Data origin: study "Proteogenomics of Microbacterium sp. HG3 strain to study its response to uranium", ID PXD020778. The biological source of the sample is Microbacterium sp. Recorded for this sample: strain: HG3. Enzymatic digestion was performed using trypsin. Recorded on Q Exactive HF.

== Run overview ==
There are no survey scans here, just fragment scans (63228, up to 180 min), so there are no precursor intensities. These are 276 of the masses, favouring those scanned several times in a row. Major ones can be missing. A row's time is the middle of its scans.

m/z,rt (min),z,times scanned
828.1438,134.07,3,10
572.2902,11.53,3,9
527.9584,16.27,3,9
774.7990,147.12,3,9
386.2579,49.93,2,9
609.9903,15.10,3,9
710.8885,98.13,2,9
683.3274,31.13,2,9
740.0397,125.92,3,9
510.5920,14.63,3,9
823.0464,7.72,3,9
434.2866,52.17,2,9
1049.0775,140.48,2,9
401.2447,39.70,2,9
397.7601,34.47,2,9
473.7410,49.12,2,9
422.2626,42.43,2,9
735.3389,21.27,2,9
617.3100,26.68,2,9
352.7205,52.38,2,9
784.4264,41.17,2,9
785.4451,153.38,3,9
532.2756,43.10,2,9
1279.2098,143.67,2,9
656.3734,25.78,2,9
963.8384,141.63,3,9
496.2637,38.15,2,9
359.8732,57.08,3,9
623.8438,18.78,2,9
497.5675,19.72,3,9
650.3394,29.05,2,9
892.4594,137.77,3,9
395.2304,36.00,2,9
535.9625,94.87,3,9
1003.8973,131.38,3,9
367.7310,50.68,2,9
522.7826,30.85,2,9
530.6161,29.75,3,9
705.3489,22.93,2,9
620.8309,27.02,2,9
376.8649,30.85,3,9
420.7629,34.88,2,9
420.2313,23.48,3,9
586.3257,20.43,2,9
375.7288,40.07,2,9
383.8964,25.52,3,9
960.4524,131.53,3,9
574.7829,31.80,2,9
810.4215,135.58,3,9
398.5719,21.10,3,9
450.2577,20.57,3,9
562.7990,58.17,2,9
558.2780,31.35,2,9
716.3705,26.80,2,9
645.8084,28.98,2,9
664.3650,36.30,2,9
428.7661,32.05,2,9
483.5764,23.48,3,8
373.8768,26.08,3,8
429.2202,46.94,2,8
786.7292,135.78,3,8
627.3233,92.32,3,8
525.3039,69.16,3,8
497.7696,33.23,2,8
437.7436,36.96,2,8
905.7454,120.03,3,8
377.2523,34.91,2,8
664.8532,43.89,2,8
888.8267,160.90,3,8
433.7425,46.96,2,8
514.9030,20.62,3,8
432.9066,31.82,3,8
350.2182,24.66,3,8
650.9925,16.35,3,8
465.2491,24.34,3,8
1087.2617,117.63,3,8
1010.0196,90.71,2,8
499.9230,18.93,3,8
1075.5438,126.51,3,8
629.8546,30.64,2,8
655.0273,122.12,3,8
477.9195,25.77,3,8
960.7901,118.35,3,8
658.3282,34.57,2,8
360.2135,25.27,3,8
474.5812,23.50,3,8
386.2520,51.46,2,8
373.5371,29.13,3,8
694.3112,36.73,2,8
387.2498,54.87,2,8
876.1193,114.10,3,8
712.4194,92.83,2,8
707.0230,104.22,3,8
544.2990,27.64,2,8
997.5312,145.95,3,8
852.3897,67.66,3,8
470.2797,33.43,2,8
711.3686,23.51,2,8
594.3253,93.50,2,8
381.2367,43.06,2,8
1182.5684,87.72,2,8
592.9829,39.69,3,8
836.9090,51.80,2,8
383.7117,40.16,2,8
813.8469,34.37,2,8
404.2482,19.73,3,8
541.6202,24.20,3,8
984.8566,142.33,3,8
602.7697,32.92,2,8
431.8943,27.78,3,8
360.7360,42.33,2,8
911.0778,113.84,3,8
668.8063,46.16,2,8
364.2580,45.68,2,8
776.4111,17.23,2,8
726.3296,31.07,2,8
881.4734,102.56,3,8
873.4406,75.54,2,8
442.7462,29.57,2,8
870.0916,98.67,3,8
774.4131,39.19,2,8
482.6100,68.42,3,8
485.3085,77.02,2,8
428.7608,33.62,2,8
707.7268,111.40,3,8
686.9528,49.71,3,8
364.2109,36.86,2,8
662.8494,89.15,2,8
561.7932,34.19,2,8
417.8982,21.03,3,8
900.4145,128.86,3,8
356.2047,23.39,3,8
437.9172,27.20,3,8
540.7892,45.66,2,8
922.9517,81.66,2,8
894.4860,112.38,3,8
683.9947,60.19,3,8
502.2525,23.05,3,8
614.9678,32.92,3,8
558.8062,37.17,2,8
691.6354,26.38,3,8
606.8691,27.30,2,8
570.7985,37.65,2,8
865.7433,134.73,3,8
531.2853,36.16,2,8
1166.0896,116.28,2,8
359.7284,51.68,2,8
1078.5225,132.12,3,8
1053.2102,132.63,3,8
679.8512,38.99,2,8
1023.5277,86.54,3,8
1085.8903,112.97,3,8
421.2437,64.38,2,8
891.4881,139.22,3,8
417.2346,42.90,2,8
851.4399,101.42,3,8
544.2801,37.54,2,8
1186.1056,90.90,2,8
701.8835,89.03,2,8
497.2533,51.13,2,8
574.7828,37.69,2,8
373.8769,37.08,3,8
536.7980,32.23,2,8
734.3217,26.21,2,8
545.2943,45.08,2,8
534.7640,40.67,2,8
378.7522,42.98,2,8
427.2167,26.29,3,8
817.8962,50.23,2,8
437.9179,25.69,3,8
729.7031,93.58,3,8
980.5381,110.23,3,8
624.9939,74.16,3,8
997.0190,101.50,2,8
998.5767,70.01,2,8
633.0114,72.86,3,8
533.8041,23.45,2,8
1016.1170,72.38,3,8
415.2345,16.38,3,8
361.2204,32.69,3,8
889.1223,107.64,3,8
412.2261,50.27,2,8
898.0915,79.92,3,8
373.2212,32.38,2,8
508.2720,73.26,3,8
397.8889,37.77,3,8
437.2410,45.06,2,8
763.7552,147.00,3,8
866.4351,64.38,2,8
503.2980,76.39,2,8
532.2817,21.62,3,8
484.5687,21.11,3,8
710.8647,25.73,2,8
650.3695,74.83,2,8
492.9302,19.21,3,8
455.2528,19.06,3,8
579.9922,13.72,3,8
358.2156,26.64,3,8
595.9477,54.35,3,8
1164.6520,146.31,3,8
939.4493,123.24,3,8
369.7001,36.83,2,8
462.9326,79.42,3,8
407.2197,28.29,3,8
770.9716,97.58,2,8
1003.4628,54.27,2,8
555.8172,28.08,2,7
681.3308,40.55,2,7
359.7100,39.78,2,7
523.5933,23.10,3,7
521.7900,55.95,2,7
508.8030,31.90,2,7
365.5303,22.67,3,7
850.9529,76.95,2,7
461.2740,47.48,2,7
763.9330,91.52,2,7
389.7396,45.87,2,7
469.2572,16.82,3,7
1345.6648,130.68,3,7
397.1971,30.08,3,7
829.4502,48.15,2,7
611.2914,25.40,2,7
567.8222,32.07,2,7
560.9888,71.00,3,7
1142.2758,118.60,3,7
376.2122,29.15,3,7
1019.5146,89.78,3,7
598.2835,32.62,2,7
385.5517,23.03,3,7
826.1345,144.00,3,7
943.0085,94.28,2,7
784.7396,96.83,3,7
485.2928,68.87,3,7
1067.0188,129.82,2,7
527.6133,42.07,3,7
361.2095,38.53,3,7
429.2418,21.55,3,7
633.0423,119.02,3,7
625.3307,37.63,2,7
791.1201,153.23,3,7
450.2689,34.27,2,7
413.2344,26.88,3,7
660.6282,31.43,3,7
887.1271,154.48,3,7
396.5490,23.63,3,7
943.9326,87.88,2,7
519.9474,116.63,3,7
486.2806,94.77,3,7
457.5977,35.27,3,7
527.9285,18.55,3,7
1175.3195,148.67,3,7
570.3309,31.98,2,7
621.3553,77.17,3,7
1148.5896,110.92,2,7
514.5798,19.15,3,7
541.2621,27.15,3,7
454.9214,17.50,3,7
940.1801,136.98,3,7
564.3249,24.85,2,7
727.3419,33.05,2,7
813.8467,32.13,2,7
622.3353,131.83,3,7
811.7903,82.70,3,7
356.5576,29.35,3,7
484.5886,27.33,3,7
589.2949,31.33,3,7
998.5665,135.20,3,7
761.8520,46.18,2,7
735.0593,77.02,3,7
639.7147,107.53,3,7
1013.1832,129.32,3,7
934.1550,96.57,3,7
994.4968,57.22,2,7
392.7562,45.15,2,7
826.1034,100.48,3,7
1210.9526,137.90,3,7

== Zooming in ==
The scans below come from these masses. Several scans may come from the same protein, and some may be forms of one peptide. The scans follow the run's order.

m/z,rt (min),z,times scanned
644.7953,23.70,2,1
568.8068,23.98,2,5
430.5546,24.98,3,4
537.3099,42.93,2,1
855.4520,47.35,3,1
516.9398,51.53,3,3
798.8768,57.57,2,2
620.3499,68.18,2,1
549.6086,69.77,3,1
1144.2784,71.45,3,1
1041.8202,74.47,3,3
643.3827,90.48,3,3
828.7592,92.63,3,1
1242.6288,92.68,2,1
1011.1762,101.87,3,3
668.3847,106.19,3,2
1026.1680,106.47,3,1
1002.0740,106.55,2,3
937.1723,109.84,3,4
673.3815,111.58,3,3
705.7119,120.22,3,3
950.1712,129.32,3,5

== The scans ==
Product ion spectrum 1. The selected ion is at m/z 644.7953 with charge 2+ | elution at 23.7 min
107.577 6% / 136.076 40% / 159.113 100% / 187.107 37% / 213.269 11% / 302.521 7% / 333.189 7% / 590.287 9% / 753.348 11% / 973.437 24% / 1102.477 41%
Identified fragments:
333.189  y3+
590.287  y5+
753.348  y6+
973.437  y8+
1102.477  y9+
187.107  b2+
159.113  a2+
136.076  immonium Y
Leading candidate: SVEGYYQETGR (confidence 99%)

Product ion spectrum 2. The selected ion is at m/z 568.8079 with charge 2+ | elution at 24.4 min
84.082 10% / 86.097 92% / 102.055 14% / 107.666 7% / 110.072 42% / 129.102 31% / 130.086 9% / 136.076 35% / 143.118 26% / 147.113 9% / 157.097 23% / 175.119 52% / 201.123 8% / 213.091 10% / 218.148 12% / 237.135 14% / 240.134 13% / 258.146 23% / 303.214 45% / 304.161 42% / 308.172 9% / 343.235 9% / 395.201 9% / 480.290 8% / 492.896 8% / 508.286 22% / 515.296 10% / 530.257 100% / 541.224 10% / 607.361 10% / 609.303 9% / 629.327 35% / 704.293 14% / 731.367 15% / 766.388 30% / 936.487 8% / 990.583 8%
Identified fragments:
175.119  y1+
304.161  y2+
530.257  y4+
629.327  y5+
766.388  y6+
936.487  y8+
201.123  b2+
258.146  b3+
508.286  b5+
607.361  b6+
240.134  b3-H2O+
480.290  a5+
237.135  int. HV
308.172  int. GLH
395.201  int. SGLH
86.097  immonium L/I
102.055  immonium E
110.072  immonium H
Leading candidate: ISGLHVPEER (confidence 99%)

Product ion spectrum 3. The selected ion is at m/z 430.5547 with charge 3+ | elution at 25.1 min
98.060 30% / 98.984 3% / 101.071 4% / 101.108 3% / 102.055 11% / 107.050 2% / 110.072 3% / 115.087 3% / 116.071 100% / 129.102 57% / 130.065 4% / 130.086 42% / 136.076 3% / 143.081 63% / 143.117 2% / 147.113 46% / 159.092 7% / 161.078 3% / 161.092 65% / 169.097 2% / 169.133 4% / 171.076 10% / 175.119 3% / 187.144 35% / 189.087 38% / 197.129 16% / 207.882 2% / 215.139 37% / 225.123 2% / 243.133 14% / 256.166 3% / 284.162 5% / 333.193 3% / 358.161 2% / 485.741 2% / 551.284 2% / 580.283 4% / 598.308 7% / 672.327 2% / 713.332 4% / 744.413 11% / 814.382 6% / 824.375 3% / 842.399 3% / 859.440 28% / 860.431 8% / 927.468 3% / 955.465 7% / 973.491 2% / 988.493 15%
Identified fragments:
147.113  y1+
333.193  y2+
744.413  y6+
859.440  y7+
988.493  y8+
551.284  y9++
189.087  b2+
129.102  y1-H2O+
130.086  y1-NH3+
485.741  y8-H2O++
171.076  b2-H2O+
284.162  b3-H2O+
842.399  b8-H2O+
161.092  a2+
358.161  int. LED
101.108  immonium K
102.055  immonium E
159.092  immonium W
Leading candidate: STLEDGRTPWK (confidence 99%)

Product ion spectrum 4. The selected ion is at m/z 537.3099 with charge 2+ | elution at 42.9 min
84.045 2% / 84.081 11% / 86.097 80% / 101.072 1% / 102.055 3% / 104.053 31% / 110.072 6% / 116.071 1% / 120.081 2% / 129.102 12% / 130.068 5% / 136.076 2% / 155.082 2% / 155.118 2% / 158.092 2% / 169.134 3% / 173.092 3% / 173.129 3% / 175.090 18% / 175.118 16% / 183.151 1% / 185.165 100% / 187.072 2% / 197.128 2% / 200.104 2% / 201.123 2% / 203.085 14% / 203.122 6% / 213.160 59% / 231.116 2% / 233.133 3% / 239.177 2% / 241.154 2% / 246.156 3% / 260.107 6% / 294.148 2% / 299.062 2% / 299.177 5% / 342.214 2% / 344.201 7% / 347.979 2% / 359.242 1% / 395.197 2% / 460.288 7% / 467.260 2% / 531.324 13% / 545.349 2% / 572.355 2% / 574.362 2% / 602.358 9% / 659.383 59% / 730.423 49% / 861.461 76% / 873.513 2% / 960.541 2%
Identified fragments:
175.118  y1+
246.156  y2+
359.242  y3+
460.288  y4+
531.324  y5+
602.358  y6+
659.383  y7+
730.423  y8+
861.461  y9+
213.160  b2+
344.201  b3+
158.092  y1-NH3+
342.214  y3-NH3+
185.165  a2+
155.082  int. AT-H2O
173.092  int. AT
175.090  int. MA-CO
200.104  int. AGA
203.085  int. MA
203.122  int. VM-CO
231.116  int. VM
260.107  int. MAG
86.097  immonium L/I
104.053  immonium M
Leading candidate: LVMAGAATLAR (confidence 99%)

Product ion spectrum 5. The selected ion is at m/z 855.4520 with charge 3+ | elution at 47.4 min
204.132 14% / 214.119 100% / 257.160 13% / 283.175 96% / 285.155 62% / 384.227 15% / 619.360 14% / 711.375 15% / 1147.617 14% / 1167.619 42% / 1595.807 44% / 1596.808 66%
Identified fragments:
1167.619  y10+
1595.807  y14+
214.119  b3+
285.155  b4+
384.227  b5+
257.160  a4+
283.175  int. PGK
1596.808  y14+ isotope
Leading candidate: AAAAVNSTPGKPPYAPYISADRFAK via the M+1 peak (confidence 60%)

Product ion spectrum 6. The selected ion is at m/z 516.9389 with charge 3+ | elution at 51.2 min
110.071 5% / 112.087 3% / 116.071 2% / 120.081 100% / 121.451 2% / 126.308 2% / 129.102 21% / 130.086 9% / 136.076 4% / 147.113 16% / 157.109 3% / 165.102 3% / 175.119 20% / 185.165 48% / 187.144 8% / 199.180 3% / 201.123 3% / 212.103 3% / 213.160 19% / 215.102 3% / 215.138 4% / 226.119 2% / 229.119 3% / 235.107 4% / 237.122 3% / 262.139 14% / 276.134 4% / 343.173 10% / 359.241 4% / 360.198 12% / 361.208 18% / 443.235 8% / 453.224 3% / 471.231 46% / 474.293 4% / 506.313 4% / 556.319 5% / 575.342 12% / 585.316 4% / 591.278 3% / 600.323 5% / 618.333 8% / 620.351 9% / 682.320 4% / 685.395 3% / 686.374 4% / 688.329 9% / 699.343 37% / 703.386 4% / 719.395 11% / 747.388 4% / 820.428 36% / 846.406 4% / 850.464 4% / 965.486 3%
Identified fragments:
147.113  y1+
262.139  y2+
361.208  y3+
474.293  y4+
575.342  y5+
850.464  y7+
965.486  y8+
343.173  b3+
471.231  b4+
699.343  b6+
846.406  b7+
129.102  y1-H2O+
130.086  y1-NH3+
685.395  y6-H2O+
686.374  y6-NH3+
688.329  y12-NH3++
453.224  b4-H2O+
682.320  b6-NH3+
443.235  a4+
185.165  int. IV-CO
187.144  int. TI-CO
201.123  int. ID-CO
213.160  int. IV
215.102  int. VD
215.138  int. TI
229.119  int. ID
276.134  int. FQ
112.087  immonium R-NH3
120.081  immonium F
Leading candidate: RGEQIDFQTIVDK (confidence 99%)

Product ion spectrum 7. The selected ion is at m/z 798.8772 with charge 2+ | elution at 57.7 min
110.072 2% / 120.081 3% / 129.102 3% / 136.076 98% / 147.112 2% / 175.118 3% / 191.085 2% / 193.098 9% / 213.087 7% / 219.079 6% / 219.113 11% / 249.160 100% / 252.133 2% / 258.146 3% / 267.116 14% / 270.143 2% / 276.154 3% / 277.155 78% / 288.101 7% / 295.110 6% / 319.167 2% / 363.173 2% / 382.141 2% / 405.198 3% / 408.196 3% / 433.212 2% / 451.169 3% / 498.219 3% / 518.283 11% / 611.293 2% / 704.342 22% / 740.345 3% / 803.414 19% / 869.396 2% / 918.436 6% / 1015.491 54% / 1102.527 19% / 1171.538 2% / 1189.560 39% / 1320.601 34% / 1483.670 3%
Identified fragments:
147.112  y1+
276.154  y2+
405.198  y3+
518.283  y4+
704.342  y6+
803.414  y7+
918.436  y8+
1015.491  y9+
1102.527  y10+
1189.560  y11+
1320.601  y12+
1483.670  y13+
277.155  b2+
408.196  b3+
129.102  y1-H2O+
258.146  y2-H2O+
1171.538  y11-H2O+
249.160  a2+
191.085  int. MS-CO
213.087  int. PD
219.079  int. MS
267.116  int. YM-CO
295.110  int. YM
382.141  int. YMS
498.219  int. PDVGE
136.076  immonium Y
Leading candidate: IYMSSPDVGELEEK (confidence 99%)

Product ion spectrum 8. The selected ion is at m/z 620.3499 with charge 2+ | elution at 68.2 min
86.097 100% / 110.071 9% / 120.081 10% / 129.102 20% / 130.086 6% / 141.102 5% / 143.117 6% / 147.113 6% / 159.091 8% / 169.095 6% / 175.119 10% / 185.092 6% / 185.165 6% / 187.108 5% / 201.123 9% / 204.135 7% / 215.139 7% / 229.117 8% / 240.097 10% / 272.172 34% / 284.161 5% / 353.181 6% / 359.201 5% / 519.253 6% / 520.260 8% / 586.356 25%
Identified fragments:
147.113  y1+
204.135  y2+
586.356  y6+
240.097  b2+
353.181  b3+
129.102  y1-H2O+
130.086  y1-NH3+
187.108  y2-NH3+
185.092  int. PS
201.123  int. TV
215.139  int. LT
284.161  int. VPS
86.097  immonium L/I
Leading candidate: [-17.0265]-QQLTTVPSVVGK (confidence 90%)

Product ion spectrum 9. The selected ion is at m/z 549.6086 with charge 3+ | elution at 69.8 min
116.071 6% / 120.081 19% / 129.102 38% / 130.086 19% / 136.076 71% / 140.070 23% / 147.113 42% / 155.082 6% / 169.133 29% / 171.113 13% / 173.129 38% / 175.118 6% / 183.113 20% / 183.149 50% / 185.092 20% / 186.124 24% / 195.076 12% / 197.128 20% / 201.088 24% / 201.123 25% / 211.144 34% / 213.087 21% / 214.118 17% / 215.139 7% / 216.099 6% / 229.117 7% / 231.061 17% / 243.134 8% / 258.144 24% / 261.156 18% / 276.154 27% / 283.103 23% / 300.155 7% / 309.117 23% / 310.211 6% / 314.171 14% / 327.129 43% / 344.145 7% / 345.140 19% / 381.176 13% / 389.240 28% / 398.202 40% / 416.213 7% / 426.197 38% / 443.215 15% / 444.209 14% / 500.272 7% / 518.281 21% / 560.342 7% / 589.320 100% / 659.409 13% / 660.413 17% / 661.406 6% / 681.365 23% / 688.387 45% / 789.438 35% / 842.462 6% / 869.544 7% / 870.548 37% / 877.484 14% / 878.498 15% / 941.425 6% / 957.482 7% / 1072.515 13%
Identified fragments:
147.113  y1+
276.154  y2+
389.240  y3+
518.281  y4+
589.320  y5+
688.387  y6+
789.438  y7+
345.140  b3+
444.209  b4+
129.102  y1-H2O+
130.086  y1-NH3+
258.144  y2-H2O+
500.272  y4-H2O+
842.462  y8-H2O+
957.482  y9-H2O+
1072.515  y10-H2O+
213.087  b2-H2O+
327.129  b3-H2O+
426.197  b4-H2O+
941.425  b9-H2O+
416.213  a4+
300.155  int. VAE
314.171  int. AEL
344.145  int. LDD
443.215  int. VLDD
Leading candidate: ETNVLDDATVAELEK (confidence 99%)
Probably co-isolated: GAVPLVSLVGGK, charge 2, m/z 548.84; its peaks: y3+ 261.156, y6+ 560.342, y7+ 659.409, y9+ 869.544

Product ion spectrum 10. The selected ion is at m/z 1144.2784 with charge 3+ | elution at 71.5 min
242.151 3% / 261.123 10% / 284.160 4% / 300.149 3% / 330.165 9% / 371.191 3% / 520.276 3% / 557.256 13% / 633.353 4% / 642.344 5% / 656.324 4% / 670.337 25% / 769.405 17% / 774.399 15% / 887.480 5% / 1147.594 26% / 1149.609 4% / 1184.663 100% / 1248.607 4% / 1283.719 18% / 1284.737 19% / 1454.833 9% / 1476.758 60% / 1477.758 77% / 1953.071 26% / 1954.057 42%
Identified fragments: no assignments
Leading candidate: unassigned

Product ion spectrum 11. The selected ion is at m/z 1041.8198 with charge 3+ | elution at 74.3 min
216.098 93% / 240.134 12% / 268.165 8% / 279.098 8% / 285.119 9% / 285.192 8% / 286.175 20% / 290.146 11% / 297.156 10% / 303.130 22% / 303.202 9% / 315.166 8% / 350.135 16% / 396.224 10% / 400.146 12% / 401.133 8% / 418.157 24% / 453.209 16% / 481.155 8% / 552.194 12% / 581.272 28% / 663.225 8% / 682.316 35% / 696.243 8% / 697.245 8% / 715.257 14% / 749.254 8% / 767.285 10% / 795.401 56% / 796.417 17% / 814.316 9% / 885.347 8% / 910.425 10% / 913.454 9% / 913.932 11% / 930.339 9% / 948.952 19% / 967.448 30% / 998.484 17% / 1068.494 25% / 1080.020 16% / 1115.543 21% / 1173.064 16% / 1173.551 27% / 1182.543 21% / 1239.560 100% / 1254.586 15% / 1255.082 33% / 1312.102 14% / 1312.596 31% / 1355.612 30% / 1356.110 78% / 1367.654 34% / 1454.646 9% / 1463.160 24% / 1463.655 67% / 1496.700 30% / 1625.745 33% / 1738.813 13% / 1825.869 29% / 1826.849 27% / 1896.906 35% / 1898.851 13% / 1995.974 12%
Identified fragments:
290.146  y2+
453.209  y3+
581.272  y5+
682.316  y6+
795.401  y7+
910.425  y8+
967.448  y9+
1068.494  y10+
1182.543  y11+
1239.560  y12+
1367.654  y13+
1496.700  y14+
1625.745  y15+
1738.813  y16+
1825.869  y17+
1896.906  y18+
948.952  y18++
1995.974  y19+
998.484  y19++
1080.020  y20++
1115.543  y21++
1173.064  y22++
1254.586  y23++
1312.102  y24++
1355.612  y25++
1463.160  y27++
286.175  b3+
1454.646  y27-NH3++
268.165  b3-H2O+
396.224  b4-H2O+
216.098  int. SQ
279.098  int. DY
285.119  int. SQS-H2O
297.156  int. VSQ-H2O
303.130  int. SQS
315.166  int. VSQ
350.135  int. YDA
418.157  int. SQSD
481.155  int. SDYD
1255.082  y23++ isotope
1312.596  y24++ isotope
1356.110  y25++ isotope
1463.655  y27++ isotope
Leading candidate: VVSQSDYDAYVASLEEKGNTGDITGAYDR (confidence 99%)

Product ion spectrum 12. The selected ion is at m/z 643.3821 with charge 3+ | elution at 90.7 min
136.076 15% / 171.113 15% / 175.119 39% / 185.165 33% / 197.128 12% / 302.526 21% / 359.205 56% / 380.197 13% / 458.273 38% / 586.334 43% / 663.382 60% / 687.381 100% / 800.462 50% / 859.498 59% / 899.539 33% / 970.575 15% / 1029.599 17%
Identified fragments:
175.119  y1+
359.205  y3+
458.273  y4+
586.334  y5+
687.381  y6+
800.462  y7+
899.539  y8+
970.575  y9+
380.197  b3+
663.382  b6+
859.498  b8+
1029.599  b10+
171.113  int. LG
197.128  int. PV
Leading candidate: LHELGLPVVAVLTQVPSR (confidence 99%)

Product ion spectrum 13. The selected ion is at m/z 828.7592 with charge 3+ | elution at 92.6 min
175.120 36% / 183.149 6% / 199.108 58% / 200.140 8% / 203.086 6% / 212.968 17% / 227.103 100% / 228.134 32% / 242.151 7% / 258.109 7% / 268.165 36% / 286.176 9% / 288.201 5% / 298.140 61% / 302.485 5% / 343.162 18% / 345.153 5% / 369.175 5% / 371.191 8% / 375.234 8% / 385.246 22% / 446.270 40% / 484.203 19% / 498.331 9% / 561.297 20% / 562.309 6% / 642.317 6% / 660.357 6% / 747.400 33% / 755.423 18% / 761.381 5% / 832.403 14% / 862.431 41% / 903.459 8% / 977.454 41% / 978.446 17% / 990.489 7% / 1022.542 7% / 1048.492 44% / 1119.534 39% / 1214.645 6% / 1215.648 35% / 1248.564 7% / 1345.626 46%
Identified fragments:
175.120  y1+
288.201  y2+
375.234  y3+
446.270  y4+
561.297  y5+
660.357  y6+
747.400  y7+
862.431  y8+
977.454  y9+
1048.492  y10+
1119.534  y11+
1248.564  y12+
1345.626  y13+
286.176  b3+
385.246  b4+
498.331  b5+
755.423  b7+
268.165  b3-H2O+
1022.542  b10-H2O+
199.108  int. PE-CO
227.103  int. PE
242.151  int. LQ
258.109  int. QE
298.140  int. PEA
369.175  int. DGVP
371.191  int. LQE
484.203  int. PEAAD
Leading candidate: ATLVLQEIDGVPEAADDSVDASLR (confidence 90%)

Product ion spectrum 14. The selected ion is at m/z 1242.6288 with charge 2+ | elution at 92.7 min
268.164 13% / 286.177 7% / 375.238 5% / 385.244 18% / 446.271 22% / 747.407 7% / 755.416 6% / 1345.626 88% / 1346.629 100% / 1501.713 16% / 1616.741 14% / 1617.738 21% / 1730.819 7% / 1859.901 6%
The same neutral mass as scan 13, at another charge and at about the same time. Shared peaks include that scan's b3+, b4+, y3+, y4+, y7+ and y13+.
Identified fragments:
375.238  y3+
446.271  y4+
747.407  y7+
1345.626  y13+
1501.713  y15+
1616.741  y16+
286.177  b3+
385.244  b4+
268.164  b3-H2O+
1346.629  y13+ isotope
1617.738  y16+ isotope
Leading candidate: ATLVLQEIDGVPEAADDSVDASLR (confidence 90%)

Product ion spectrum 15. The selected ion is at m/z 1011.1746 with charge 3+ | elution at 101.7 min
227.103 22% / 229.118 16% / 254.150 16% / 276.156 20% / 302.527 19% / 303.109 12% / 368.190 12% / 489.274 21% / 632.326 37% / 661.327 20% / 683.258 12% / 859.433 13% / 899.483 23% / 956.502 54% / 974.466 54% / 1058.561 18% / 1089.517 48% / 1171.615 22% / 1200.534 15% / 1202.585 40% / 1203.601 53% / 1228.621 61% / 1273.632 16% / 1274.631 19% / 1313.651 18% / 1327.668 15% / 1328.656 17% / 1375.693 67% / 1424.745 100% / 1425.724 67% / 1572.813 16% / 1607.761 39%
Identified fragments:
276.156  y2+
632.326  y5+
899.483  y8+
956.502  y9+
1171.615  y11+
1228.621  y12+
1327.668  y13+
1424.745  y14+
859.433  b8+
974.466  b9+
1200.534  b11+
1313.651  b12+
1607.761  b14+
227.103  b2-NH3+
368.190  b4-H2O+
254.150  int. PVG
Leading candidate: DKAAC[+57.0215]LTVDPELFFPVGNTGPAVDQIEK (confidence 90%)

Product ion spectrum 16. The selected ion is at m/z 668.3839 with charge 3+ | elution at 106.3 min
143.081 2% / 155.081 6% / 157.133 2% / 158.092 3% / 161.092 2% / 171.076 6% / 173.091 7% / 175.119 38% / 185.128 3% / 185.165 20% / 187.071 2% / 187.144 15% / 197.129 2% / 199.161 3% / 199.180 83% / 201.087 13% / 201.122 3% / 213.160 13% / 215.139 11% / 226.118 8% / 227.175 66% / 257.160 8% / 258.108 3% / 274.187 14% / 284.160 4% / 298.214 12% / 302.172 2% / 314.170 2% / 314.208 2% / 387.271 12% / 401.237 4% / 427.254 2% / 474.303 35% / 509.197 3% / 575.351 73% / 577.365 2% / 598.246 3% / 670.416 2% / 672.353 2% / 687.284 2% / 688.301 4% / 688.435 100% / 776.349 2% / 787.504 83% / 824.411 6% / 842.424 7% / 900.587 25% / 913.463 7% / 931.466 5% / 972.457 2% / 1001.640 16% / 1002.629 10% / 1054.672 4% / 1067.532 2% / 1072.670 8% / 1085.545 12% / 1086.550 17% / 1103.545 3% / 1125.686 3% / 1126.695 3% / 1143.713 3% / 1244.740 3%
Identified fragments:
175.119  y1+
274.187  y2+
387.271  y3+
474.303  y4+
575.351  y5+
688.435  y6+
787.504  y7+
900.587  y8+
1001.640  y9+
1072.670  y10+
1143.713  y11+
227.175  b2+
298.214  b3+
427.254  b4+
672.353  b7+
931.466  b10+
158.092  y1-NH3+
257.160  y2-NH3+
842.424  b9-H2O+
913.463  b10-H2O+
1085.545  b12-H2O+
199.180  a2+
143.081  int. AA
155.081  int. TA-H2O
157.133  int. LA-CO
173.091  int. TA
185.128  int. LA
185.165  int. LV-CO
187.071  int. EG
187.144  int. TL-CO
197.129  int. TL-H2O
201.087  int. AE
201.122  int. SL
213.160  int. LV
215.139  int. TL
258.108  int. AEG
284.160  int. ITS-H2O
302.172  int. ITS
314.170  int. LAE
314.208  int. TLV
401.237  int. VITS
Leading candidate: LLAEGSTSTAATLVITSLVR (confidence 99%)

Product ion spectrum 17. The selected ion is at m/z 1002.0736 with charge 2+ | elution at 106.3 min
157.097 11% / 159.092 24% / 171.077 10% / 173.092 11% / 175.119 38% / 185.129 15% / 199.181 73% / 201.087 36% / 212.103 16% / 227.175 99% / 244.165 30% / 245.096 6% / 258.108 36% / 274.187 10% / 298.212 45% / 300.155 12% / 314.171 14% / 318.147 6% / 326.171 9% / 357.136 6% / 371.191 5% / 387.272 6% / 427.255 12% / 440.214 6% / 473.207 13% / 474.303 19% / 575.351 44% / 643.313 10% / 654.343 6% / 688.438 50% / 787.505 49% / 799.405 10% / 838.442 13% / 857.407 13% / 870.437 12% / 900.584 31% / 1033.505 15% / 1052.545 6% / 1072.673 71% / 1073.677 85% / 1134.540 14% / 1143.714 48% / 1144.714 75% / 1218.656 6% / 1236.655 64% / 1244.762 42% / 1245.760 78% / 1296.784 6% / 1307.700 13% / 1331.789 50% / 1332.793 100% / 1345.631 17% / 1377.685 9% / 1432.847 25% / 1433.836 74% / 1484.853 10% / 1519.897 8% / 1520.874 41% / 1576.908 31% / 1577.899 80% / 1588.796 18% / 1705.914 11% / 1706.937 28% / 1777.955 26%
Same neutral mass as scan 16, at another charge and at about the same time. Shared peaks include that scan's y3+, y4+, y5+, y6+, y7+, y8+, y10+ and y11+.
Identified fragments:
175.119  y1+
274.187  y2+
387.272  y3+
474.303  y4+
575.351  y5+
688.438  y6+
787.505  y7+
900.584  y8+
1072.673  y10+
1143.714  y11+
1244.762  y12+
1331.789  y13+
1432.847  y14+
1576.908  y16+
1705.914  y17+
227.175  b2+
298.212  b3+
427.255  b4+
654.343  b7-H2O+
199.181  a2+
173.092  int. TA
185.129  int. LA
201.087  int. AE
258.108  int. AEG
314.171  int. LAE
371.191  int. LAEG
1073.677  y10+ isotope
Leading candidate: LLAEGSTSTAATLVITSLVR (confidence 99%)

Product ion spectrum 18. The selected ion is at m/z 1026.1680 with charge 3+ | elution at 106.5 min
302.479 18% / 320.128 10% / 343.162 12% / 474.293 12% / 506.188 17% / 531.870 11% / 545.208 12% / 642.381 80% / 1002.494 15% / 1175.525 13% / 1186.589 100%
Identified fragments:
474.293  y4+
642.381  y6+
1186.589  y11+
506.188  b5+
1002.494  b9+
Leading candidate: DDFGAINIRPDFSTVELPSNMDPAVLDK (confidence 60%)

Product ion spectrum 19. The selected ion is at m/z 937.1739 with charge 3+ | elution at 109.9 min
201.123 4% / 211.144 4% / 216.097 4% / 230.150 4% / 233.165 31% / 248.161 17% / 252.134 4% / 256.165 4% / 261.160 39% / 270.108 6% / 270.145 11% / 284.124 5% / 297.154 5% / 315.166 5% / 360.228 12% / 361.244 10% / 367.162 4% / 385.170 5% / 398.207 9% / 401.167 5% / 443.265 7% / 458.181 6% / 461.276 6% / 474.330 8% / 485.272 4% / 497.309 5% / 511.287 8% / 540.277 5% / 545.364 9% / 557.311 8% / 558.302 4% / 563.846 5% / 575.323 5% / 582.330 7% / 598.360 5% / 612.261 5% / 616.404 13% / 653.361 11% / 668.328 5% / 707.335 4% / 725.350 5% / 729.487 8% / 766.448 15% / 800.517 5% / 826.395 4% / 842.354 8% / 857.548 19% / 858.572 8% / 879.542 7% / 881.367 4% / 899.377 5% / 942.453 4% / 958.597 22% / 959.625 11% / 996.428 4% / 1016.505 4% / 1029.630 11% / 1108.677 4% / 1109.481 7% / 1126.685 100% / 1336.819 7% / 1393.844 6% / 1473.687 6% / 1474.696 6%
Identified fragments:
248.161  y2+
361.244  y3+
474.330  y4+
545.364  y5+
616.404  y6+
729.487  y7+
800.517  y8+
857.548  y9+
958.597  y10+
1029.630  y11+
1126.685  y12+
563.846  y12++
1336.819  y14+
1393.844  y15+
261.160  b2+
360.228  b3+
461.276  b4+
575.323  b5+
1016.505  b10+
1473.687  b15+
230.150  y2-H2O+
1108.677  y12-H2O+
443.265  b4-H2O+
557.311  b5-H2O+
942.453  b9-NH3+
233.165  a2+
201.123  int. VT
211.144  int. PL
216.097  int. TN
252.134  int. PAT-H2O
256.165  int. AIA
270.108  int. DGP
270.145  int. PAT
284.124  int. PDA
297.154  int. VTN-H2O
315.166  int. VTN
385.170  int. PDAT
401.167  int. PSTD
511.287  int. PATGAI
1474.696  b15+ isotope
Leading candidate: FIVTNPDATGPSTDGPLPATGAIAALITK (confidence 99%)

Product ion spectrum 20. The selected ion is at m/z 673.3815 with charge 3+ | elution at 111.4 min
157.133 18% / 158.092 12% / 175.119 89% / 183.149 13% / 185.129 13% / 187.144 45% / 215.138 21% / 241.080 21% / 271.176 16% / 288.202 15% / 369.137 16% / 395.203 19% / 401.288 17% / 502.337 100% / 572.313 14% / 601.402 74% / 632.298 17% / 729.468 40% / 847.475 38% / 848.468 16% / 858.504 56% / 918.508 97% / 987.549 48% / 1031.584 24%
Identified fragments:
175.119  y1+
288.202  y2+
401.288  y3+
502.337  y4+
601.402  y5+
729.468  y6+
858.504  y7+
987.549  y8+
395.203  b4+
847.475  b8+
918.508  b9+
1031.584  b10+
158.092  y1-NH3+
271.176  y2-NH3+
157.133  int. AI-CO
185.129  int. AI
187.144  int. TL-CO
215.138  int. TL
Leading candidate: GSIHPLLEAIEEQVTLLR (confidence 99%)

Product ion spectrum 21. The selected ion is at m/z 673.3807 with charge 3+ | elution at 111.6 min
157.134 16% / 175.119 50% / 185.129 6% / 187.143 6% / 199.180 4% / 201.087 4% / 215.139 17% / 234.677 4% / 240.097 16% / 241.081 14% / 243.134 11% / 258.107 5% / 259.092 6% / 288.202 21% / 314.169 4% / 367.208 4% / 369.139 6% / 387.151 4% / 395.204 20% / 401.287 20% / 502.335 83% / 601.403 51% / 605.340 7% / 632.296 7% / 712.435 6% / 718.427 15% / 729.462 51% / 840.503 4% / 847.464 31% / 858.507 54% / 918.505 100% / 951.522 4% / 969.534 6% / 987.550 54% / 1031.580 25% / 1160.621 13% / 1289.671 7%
Same precursor as scan 20 and at about the same time. The peaks in common include scan 20's y1+, y2+, y3+, y4+, y5+, y6+, y7+ and y8+.
Identified fragments:
175.119  y1+
288.202  y2+
401.287  y3+
502.335  y4+
601.403  y5+
729.462  y6+
858.507  y7+
987.550  y8+
395.204  b4+
605.340  b6+
718.427  b7+
847.464  b8+
918.505  b9+
1031.580  b10+
1160.621  b11+
1289.671  b12+
712.435  y6-NH3+
840.503  y7-H2O+
969.534  y8-H2O+
367.208  a4+
157.134  int. AI-CO
185.129  int. AI
187.143  int. TL-CO
201.087  int. EA
215.139  int. TL
240.097  int. EQ-H2O
241.081  int. EE-H2O
243.134  int. LE
258.107  int. EQ
259.092  int. EE
314.169  int. LEA
369.139  int. EEQ-H2O
387.151  int. EEQ
Leading candidate: GSIHPLLEAIEEQVTLLR (confidence 99%)

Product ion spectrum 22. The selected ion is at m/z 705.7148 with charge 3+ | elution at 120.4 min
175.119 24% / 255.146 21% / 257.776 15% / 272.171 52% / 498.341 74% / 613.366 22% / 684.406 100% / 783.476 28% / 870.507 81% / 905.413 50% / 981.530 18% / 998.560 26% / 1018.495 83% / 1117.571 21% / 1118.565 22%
Identified fragments:
175.119  y1+
272.171  y2+
498.341  y4+
613.366  y5+
684.406  y6+
783.476  y7+
870.507  y8+
998.560  y9+
905.413  b7+
1018.495  b8+
1117.571  b9+
255.146  y2-NH3+
981.530  y9-NH3+
Leading candidate: YPFRPDEIVQSVADLLPR (confidence 99%)

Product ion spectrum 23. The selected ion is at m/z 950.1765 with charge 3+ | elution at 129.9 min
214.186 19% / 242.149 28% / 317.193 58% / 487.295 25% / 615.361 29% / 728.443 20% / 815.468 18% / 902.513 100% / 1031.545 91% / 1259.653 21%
Identified fragments:
317.193  y3+
487.295  y5+
615.361  y6+
728.443  y7+
815.468  y8+
902.513  y9+
1031.545  y10+
1259.653  y12+
242.149  int. LQ
Leading candidate: TSLQLFTIKDELEADLESSLQAVAAR (confidence 90%)

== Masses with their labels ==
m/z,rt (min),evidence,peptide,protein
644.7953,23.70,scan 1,SVEGYYQETGR,recQ
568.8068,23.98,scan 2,ISGLHVPEER,HAD-IIA family hydrolase (A0AAJ5VAK9)
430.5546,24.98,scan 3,STLEDGRTPWK,-
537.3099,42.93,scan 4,LVMAGAATLAR,hrcA
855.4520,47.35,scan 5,AAAAVNSTPGKPPYAPYISADRFAK via the M+1 peak (uncertain),-
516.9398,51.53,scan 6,RGEQIDFQTIVDK,-
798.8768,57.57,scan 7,IYMSSPDVGELEEK,-
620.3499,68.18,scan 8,[-17.0265]-QQLTTVPSVVGK,-
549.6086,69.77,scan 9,ETNVLDDATVAELEK,-
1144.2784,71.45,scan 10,unknown,-
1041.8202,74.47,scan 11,VVSQSDYDAYVASLEEKGNTGDITGAYDR,-
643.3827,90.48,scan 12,LHELGLPVVAVLTQVPSR,-
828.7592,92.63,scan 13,ATLVLQEIDGVPEAADDSVDASLR,-
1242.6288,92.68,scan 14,ATLVLQEIDGVPEAADDSVDASLR,-
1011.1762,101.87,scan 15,DKAAC[+57.0215]LTVDPELFFPVGNTGPAVDQIEK,WhiB family transcriptional regulator (A0ACD4B2B0)
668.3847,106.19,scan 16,LLAEGSTSTAATLVITSLVR,-
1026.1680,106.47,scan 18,DDFGAINIRPDFSTVELPSNMDPAVLDK (uncertain),-
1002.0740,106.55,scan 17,LLAEGSTSTAATLVITSLVR,-
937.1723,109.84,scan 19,FIVTNPDATGPSTDGPLPATGAIAALITK,HAD-IIA family hydrolase (A0AAJ5VAK9)
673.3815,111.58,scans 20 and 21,GSIHPLLEAIEEQVTLLR,hrcA
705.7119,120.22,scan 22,YPFRPDEIVQSVADLLPR,HAD-IIA family hydrolase (A0AAJ5VAK9)
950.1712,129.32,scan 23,TSLQLFTIKDELEADLESSLQAVAAR,-

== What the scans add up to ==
- Scans 2, 19 and 22: 3 peptides of HAD-IIA family hydrolase (PWF71_15635, A0AAJ5VAK9, Microbacterium maritypicum). These scans cover residues 62-71, 145-173 and 241-258 of its 270 residues.
- Scans 4, 20 and 21: 2 peptides of Heat-inducible transcription repressor HrcA (hrcA, A0AAJ5VDX5, Microbacterium maritypicum). These scans cover residues 230-240 and 247-264 of its 343 residues.